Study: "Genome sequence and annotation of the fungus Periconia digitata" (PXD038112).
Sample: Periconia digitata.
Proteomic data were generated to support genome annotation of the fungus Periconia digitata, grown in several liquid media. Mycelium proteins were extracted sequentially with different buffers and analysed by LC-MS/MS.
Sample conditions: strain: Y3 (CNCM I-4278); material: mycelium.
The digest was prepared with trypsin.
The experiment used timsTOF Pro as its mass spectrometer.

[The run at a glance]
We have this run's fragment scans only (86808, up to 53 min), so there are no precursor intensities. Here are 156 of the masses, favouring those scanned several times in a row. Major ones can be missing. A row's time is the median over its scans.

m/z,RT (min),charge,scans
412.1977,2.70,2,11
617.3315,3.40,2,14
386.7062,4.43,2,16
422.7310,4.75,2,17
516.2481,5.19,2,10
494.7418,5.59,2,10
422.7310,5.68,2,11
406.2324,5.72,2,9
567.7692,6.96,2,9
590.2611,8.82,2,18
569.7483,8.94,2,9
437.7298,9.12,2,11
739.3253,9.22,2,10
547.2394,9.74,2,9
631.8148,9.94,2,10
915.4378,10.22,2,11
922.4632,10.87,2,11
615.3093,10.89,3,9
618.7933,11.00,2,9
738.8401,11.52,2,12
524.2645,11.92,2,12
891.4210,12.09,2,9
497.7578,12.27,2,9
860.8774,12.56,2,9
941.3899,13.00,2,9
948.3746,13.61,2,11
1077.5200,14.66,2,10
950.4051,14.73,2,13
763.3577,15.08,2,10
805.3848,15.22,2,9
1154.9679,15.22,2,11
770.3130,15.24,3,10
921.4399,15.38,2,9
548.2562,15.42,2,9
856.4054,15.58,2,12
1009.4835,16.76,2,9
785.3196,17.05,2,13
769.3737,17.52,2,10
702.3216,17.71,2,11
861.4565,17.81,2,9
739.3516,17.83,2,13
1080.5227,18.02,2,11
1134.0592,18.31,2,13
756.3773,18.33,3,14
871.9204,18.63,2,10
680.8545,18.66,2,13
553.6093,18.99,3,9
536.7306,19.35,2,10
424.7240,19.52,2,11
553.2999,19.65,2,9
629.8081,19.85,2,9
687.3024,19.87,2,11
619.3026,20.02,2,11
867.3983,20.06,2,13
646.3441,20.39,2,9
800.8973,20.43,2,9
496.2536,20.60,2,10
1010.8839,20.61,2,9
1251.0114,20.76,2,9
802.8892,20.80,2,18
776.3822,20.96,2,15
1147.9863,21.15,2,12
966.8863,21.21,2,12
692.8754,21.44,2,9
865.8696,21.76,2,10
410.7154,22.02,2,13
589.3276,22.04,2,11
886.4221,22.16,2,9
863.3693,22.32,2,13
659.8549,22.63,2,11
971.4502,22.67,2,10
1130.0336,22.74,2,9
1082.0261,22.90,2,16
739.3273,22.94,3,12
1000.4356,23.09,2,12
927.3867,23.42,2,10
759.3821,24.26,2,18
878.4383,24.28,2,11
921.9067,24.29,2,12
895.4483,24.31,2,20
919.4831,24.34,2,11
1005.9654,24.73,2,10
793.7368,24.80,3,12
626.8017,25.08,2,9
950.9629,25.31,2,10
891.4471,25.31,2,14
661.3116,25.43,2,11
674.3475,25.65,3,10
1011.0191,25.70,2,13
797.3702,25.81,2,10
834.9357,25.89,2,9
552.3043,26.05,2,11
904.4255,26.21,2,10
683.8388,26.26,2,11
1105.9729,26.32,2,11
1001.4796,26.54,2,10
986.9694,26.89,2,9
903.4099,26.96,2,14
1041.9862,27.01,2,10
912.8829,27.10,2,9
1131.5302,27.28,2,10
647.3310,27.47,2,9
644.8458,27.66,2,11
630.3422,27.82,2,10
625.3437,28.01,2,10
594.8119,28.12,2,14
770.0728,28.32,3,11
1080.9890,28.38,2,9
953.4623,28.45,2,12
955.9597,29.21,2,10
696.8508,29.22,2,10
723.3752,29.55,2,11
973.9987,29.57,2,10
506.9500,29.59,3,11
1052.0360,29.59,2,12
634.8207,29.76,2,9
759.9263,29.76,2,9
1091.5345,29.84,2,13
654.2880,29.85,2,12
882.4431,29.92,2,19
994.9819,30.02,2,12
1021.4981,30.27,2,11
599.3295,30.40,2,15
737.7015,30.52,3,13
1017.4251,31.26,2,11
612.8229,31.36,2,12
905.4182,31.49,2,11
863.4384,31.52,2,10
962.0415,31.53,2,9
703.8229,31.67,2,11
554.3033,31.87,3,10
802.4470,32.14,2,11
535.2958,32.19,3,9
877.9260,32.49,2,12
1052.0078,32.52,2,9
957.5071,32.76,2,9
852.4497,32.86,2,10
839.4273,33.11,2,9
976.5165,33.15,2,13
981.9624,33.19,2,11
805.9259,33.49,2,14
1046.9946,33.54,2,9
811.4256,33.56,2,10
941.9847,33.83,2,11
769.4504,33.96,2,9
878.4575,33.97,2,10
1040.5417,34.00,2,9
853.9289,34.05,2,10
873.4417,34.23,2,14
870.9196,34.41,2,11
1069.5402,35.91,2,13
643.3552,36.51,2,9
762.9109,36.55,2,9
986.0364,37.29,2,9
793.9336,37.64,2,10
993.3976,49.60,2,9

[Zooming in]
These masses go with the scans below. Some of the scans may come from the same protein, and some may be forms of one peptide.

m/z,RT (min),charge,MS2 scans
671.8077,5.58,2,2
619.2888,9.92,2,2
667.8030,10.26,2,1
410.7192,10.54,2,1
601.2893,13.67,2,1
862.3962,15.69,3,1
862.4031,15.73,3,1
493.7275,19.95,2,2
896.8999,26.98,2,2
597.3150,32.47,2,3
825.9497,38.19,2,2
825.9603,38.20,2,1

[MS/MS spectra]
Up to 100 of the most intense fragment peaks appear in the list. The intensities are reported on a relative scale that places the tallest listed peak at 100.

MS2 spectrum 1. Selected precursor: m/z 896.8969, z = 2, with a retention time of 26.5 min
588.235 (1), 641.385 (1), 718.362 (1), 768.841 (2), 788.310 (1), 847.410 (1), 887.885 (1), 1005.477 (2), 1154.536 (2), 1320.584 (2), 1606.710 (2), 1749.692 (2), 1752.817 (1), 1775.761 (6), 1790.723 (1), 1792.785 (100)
Fragment ions: 718.362 = y6, 847.410 = y7, 1005.477 = y9, 1320.584 = y12, 1606.710 = y16, 588.235 = b6, 788.310 = b8, 887.885 = p-18^2+, 1792.785 = p
Putative IDs:
- WAGSADAEGTEVDDLTR - high, 90%
Source protein: Mitochondrial ATPase complex subunit ATP10 (PDIGIT_LOCUS642, A0A9W4XDA1)

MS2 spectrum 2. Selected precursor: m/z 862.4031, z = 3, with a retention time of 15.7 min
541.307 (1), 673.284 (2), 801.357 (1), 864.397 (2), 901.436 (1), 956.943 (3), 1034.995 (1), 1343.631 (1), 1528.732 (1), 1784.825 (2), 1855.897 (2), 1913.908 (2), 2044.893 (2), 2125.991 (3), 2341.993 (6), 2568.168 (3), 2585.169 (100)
Fragment ions: 541.307 = y5, 901.436 = y9, 864.397 = y17^2+, 1784.825 = y18, 1855.897 = y19, 956.943 = y20^2+, 1034.995 = y22^2+, 2125.991 = y23, 673.284 = b7, 801.357 = b9, 2044.893 = b22, 2585.169 = p
Putative IDs:
- GWSEGGVGAGEAGKPSQEASSDPAPTR - high, 90%
Source protein: Uncharacterized protein (PDIGIT_LOCUS3018, A0A9W4U617)

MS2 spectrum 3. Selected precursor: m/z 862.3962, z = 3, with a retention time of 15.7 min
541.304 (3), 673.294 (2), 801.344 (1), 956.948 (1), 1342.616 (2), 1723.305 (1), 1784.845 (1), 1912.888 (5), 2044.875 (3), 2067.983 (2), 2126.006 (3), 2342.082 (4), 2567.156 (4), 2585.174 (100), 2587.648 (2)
The same precursor as scan 2 and at about the same time. Recurring here: scan 2's b7, b9, b22, y5, y18, y20^2+ and y23.
Fragment ions: 541.304 = y5, 1342.616 = y13, 1784.845 = y18, 1912.888 = y20, 956.948 = y20^2+, 2126.006 = y23, 2342.082 = y25, 673.294 = b7, 801.344 = b9, 2044.875 = b22, 2585.174 = p
Putative IDs:
- GWSEGGVGAGEAGKPSQEASSDPAPTR - low, 60%
- another sequence or form - low, 40%
Source protein: Uncharacterized protein (PDIGIT_LOCUS3018, A0A9W4U617), if the peptide is right

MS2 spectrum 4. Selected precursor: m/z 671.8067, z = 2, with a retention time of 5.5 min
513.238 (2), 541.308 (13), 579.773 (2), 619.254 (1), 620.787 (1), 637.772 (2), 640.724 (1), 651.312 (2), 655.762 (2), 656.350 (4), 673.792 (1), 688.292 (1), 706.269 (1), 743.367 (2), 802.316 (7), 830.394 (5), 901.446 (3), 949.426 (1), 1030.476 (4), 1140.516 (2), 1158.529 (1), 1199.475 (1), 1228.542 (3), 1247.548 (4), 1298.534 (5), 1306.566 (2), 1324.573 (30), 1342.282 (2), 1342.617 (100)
Compared with scan 2, the neutral mass is about 1242.59 Da lighter. Recurring here: that scan's y5 and y9. Moved by the same mass: scan 2's b22 to 802.316 (b8 here).
Fragment ions: 541.308 = y5, 743.367 = y7, 830.394 = y8, 901.446 = y9, 1030.476 = y10, 1158.529 = y11, 579.773 = y11^2+, 513.238 = b5, 802.316 = b8, 1140.516 = y11-18, 1228.542 = y12-17, 1342.617 = p
Putative IDs:
- PSQEASSDPAPTR - very high, 99%
Source protein: Uncharacterized protein (PDIGIT_LOCUS3018, A0A9W4U617)

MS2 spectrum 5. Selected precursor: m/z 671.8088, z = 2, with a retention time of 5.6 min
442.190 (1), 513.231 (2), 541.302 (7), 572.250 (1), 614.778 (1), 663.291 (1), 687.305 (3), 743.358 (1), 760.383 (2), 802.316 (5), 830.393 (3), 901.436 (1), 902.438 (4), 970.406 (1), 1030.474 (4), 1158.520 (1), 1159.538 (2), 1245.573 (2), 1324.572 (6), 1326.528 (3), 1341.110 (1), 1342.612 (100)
Same precursor as scan 4 and at about the same time. The peaks in common include that scan's b5, b8, y5, y7, y8, y9, y10 and y11.
Fragment ions: 541.302 = y5, 743.358 = y7, 830.393 = y8, 901.436 = y9, 1030.474 = y10, 1158.520 = y11, 1245.573 = y12, 442.190 = b4, 513.231 = b5, 687.305 = b7, 802.316 = b8, 970.406 = b10, 614.778 = y12-17^2+, 663.291 = p-17^2+, 1342.612 = p
Putative IDs:
- PSQEASSDPAPTR - very high, 99%
Source protein: Uncharacterized protein (PDIGIT_LOCUS3018, A0A9W4U617)

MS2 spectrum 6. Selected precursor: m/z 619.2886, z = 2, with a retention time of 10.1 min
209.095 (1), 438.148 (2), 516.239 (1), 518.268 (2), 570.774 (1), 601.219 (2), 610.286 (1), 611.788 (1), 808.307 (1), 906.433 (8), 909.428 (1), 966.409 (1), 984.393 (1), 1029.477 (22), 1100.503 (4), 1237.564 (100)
Fragment ions: 1029.477 = y9, 1100.503 = y10, 808.307 = b7, 610.286 = p-18^2+
Putative IDs:
- HAPEDEEGVVR - high, 90%
Source protein: Uncharacterized protein (PDIGIT_LOCUS3018, A0A9W4U617)

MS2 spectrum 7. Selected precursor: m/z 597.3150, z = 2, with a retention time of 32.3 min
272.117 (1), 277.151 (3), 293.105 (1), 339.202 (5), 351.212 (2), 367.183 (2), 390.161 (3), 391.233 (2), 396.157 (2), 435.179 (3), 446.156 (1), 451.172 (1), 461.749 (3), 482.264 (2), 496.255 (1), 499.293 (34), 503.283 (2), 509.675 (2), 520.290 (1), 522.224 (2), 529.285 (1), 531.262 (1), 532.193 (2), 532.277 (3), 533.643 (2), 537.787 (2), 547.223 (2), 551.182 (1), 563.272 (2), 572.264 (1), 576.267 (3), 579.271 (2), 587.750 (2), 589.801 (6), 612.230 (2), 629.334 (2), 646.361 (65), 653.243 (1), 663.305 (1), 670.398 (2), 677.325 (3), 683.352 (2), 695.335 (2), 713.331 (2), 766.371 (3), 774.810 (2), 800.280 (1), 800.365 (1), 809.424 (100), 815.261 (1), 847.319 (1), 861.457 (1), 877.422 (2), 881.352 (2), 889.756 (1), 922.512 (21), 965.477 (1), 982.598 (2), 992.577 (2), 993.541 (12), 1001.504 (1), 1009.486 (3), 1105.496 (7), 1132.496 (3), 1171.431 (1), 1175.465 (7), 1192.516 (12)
Fragment ions: 499.293 = y4, 646.361 = y5, 809.424 = y6, 922.512 = y7, 993.541 = y8, 695.335 = b6, 482.264 = y4-17, 629.334 = y5-17, 677.325 = b6-18, 1001.504 = b9-18, 277.151 = int(LY)
Putative IDs:
- EAALYFPNLR - very high, 99%
Source protein: Mitochondrial ATPase complex subunit ATP10 (PDIGIT_LOCUS642, A0A9W4XDA1)

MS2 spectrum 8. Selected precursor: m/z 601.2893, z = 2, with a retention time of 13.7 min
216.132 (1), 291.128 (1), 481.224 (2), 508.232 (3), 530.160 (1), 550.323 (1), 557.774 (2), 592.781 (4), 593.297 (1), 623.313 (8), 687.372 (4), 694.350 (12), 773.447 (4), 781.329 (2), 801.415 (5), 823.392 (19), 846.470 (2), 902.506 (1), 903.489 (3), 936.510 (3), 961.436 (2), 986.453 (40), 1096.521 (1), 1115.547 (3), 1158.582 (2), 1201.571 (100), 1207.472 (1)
Fragment ions: 623.313 = y5, 694.350 = y6, 823.392 = y7, 986.453 = y8, 557.774 = y9^2+, 216.132 = b2, 508.232 = b4, 781.329 = b7, 1096.521 = y9-18, 592.781 = p-17^2+, 1201.571 = p
Putative IDs:
- SKYEASDVFR - very high, 99%
Source protein: Uncharacterized protein (PDIGIT_LOCUS3018, A0A9W4U617)

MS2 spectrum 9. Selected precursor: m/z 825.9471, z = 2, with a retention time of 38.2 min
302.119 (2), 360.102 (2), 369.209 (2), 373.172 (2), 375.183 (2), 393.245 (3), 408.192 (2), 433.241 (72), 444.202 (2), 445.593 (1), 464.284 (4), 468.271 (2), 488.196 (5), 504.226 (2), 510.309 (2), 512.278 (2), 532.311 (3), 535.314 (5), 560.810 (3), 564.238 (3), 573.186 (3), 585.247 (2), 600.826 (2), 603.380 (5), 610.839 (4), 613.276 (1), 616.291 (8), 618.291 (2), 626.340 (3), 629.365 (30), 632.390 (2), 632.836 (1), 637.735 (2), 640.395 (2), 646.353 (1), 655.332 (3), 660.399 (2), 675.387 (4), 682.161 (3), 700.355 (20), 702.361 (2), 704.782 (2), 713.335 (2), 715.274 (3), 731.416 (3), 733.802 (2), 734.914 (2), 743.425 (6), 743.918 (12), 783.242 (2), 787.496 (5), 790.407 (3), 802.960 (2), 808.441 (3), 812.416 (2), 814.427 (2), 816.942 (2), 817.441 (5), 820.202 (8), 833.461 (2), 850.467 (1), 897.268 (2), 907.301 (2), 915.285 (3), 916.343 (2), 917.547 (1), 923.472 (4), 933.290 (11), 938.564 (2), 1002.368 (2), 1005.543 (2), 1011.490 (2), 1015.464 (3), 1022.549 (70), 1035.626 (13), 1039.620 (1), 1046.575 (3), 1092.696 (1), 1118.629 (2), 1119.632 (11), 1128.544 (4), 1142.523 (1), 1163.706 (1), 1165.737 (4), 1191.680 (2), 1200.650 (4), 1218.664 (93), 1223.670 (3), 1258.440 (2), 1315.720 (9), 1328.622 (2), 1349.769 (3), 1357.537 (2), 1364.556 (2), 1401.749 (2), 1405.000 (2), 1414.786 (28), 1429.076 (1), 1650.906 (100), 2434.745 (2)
Fragment ions: 433.241 = y4, 532.311 = y5, 629.365 = y6, 938.564 = y9, 1035.626 = y10, 1163.706 = y11, 1349.769 = y13, 675.387 = y13^2+, 373.172 = b4, 488.196 = b5, 616.291 = b6, 713.335 = b7, 923.472 = b9, 1022.549 = b10, 1218.664 = b12, 1315.720 = b13, 1414.786 = b14, 743.425 = b15^2+, 731.416 = y14-17^2+, 1005.543 = b10-17, 1200.650 = b12-18, 600.826 = b12-18^2+, 734.914 = b15-17^2+, 816.942 = p-18^2+, 817.441 = p-17^2+, 1650.906 = p, 393.245 = int(PVPV), 464.284 = int(PVPVA), 603.380 = int(PLPVPV)
Putative IDs:
- TAEADKPLPVPVPVAF - very high, 99%
Source protein: Mitochondrial ATPase complex subunit ATP10 (PDIGIT_LOCUS642, A0A9W4XDA1)

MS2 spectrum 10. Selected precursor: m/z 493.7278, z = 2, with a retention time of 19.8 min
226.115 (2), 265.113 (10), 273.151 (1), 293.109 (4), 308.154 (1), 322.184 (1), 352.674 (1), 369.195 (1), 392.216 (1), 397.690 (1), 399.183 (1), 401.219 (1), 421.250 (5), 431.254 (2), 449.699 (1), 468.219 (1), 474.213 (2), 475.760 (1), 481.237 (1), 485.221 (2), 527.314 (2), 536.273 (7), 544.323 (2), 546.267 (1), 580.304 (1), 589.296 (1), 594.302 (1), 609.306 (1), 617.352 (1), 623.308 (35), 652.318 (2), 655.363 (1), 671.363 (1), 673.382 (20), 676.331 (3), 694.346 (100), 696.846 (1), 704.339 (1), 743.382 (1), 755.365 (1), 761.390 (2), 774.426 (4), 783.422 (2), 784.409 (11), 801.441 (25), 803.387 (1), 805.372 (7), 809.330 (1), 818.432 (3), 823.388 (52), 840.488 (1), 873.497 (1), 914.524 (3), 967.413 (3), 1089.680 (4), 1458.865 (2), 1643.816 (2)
Compared with scan 8, the neutral mass is about 215.12 Da lighter. Recurring here: that scan's y5, y6 and y7. Shifted by that mass: that scan's b4 to 293.109 (b2 here).
Fragment ions: 322.184 = y2, 421.250 = y3, 536.273 = y4, 623.308 = y5, 694.346 = y6, 823.388 = y7, 293.109 = b2, 676.331 = y6-18, 805.372 = y7-18, 265.113 = a2, 485.221 = p-17^2+
Putative IDs:
- YEASDVFR - very high, 99%
Source protein: Uncharacterized protein (PDIGIT_LOCUS3018, A0A9W4U617)
Probable co-eluting peptide: AIQELNLGK (2+), giving 431.254 = y4, 673.382 = y6, 801.441 = y7, 914.524 = y8

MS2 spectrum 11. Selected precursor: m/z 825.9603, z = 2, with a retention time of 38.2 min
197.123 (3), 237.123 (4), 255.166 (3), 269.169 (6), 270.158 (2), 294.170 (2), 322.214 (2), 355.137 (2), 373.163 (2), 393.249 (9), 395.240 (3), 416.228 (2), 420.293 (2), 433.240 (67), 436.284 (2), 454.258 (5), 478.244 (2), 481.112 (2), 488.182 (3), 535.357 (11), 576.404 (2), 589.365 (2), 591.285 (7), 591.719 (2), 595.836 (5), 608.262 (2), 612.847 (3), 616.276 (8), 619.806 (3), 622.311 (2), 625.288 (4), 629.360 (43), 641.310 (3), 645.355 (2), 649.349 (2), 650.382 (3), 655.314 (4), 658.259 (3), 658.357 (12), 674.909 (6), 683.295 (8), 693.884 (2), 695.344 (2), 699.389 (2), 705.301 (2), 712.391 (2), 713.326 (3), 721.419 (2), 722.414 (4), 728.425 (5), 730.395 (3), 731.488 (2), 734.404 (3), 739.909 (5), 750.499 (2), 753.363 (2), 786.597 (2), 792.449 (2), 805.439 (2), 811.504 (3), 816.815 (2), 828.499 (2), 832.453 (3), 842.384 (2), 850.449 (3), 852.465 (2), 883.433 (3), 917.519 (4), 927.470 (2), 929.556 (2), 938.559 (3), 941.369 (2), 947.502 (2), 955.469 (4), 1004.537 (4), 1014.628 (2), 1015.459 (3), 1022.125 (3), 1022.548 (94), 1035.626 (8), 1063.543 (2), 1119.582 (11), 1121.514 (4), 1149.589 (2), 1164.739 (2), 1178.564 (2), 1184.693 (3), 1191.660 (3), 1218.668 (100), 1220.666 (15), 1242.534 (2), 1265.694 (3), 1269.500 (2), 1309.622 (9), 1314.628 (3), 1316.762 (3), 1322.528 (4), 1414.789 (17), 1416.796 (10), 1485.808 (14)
Same precursor as scan 9 and at about the same time. Shared peaks include scan 9's b7, b10, b12, b14, y4, y6, y9 and y10.
Fragment ions: 237.123 = y2, 433.240 = y4, 629.360 = y6, 728.425 = y7, 938.559 = y9, 1035.626 = y10, 739.909 = y14^2+, 373.163 = b4, 616.276 = b6, 713.326 = b7, 1022.548 = b10, 1119.582 = b11, 1218.668 = b12, 658.357 = b13^2+, 1414.789 = b14, 1485.808 = b15, 695.344 = b7-18, 1004.537 = b10-18, 649.349 = b13-18^2+, 699.389 = b14-17^2+, 734.404 = b15-18^2+, 393.249 = int(PVPV), 454.258 = int(DKPL), 589.365 = int(PVPVPV)
Putative IDs:
- TAEADKPLPVPVPVAF - very high, 99%
Source protein: Mitochondrial ATPase complex subunit ATP10 (PDIGIT_LOCUS642, A0A9W4XDA1)

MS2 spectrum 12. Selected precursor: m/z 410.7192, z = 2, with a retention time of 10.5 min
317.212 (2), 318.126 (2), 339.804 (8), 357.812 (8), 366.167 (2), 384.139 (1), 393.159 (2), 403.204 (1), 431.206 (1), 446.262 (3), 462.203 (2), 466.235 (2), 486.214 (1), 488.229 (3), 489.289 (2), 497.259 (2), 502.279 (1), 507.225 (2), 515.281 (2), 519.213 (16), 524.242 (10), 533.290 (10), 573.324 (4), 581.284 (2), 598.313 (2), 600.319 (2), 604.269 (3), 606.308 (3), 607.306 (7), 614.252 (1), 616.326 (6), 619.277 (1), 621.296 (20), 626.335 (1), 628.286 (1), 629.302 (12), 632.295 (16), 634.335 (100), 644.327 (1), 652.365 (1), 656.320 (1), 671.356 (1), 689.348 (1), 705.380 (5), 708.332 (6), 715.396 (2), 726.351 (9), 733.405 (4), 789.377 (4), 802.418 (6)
Fragment ions: 317.212 = y3, 446.262 = y4, 533.290 = y5, 634.335 = y6, 733.405 = y7, 515.281 = y5-18, 616.326 = y6-18, 715.396 = y7-18, 486.214 = b5-18, 656.320 = b7-18, 318.126 = int(TSE)
Putative IDs:
- SVTSELGK - high, 95%
Source protein: Uncharacterized protein (PDIGIT_LOCUS3018, A0A9W4U617)

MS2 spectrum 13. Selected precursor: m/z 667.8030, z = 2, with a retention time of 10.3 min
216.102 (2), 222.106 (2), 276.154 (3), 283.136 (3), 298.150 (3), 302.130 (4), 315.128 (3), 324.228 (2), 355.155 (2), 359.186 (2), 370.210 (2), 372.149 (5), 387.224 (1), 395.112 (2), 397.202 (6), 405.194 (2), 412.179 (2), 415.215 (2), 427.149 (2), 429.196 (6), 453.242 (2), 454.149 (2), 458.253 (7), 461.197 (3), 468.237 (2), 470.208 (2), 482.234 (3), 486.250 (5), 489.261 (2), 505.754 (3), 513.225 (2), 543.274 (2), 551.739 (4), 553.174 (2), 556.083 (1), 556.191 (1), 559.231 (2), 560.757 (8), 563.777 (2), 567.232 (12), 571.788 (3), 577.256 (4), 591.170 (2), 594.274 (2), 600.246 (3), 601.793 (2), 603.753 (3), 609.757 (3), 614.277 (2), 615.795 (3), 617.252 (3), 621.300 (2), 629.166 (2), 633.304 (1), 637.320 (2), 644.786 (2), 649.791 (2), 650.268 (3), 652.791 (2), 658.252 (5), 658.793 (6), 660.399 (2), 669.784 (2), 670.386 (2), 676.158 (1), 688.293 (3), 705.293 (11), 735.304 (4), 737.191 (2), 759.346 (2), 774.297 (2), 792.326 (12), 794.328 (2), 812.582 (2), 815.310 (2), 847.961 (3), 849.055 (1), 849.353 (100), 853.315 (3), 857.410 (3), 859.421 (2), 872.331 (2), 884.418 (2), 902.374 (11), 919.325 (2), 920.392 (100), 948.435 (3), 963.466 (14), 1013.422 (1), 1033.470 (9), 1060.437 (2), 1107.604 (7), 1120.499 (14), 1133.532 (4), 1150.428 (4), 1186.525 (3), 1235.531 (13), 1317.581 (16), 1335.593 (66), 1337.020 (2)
Fragment ions: 276.154 = y2, 405.194 = y3, 705.293 = y6, 792.326 = y7, 849.353 = y8, 920.392 = y9, 1033.470 = y10, 1120.499 = y11, 560.757 = y11^2+, 1235.531 = y12, 302.130 = b3, 415.215 = b4, 486.250 = b5, 543.274 = b6, 759.346 = b8, 559.231 = y5-17, 902.374 = y9-18, 551.739 = y11-18^2+, 609.757 = y12-17^2+, 397.202 = b4-18, 468.237 = b5-18, 658.793 = p-18^2+
Putative IDs:
- VDSLAGSENGEEK - very high, 99%
Source protein: Mitochondrial ATPase complex subunit ATP10 (PDIGIT_LOCUS642, A0A9W4XDA1)

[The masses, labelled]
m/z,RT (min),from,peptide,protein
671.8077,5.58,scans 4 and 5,PSQEASSDPAPTR,Uncharacterized protein (A0A9W4U617)
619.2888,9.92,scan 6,HAPEDEEGVVR,Uncharacterized protein (A0A9W4U617)
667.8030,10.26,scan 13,VDSLAGSENGEEK,Mitochondrial ATPase complex subunit ATP10 (A0A9W4XDA1)
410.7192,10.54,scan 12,SVTSELGK,Uncharacterized protein (A0A9W4U617)
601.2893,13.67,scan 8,SKYEASDVFR,Uncharacterized protein (A0A9W4U617)
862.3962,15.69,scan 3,GWSEGGVGAGEAGKPSQEASSDPAPTR (uncertain),"Uncharacterized protein (A0A9W4U617), if the peptide is right"
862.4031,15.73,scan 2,GWSEGGVGAGEAGKPSQEASSDPAPTR,Uncharacterized protein (A0A9W4U617)
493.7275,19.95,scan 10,YEASDVFR,Uncharacterized protein (A0A9W4U617)
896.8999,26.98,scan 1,WAGSADAEGTEVDDLTR,Mitochondrial ATPase complex subunit ATP10 (A0A9W4XDA1)
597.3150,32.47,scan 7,EAALYFPNLR,Mitochondrial ATPase complex subunit ATP10 (A0A9W4XDA1)
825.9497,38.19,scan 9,TAEADKPLPVPVPVAF,Mitochondrial ATPase complex subunit ATP10 (A0A9W4XDA1)
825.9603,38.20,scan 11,TAEADKPLPVPVPVAF,Mitochondrial ATPase complex subunit ATP10 (A0A9W4XDA1)

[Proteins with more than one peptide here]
- Scans 1, 7, 9, 11 and 13: 4 peptides of Mitochondrial ATPase complex subunit ATP10 (PDIGIT_LOCUS642, A0A9W4XDA1). These scans cover residues 157-166, 295-311 and 329-357 of its 357 residues.
- Scans 2, 4, 5, 6, 8, 10 and 12: 6 peptides of Uncharacterized protein (PDIGIT_LOCUS3018, A0A9W4U617). These scans cover residues 70-77, 79-116 and 119-128 of its 136 residues. Scan 3 may belong here too.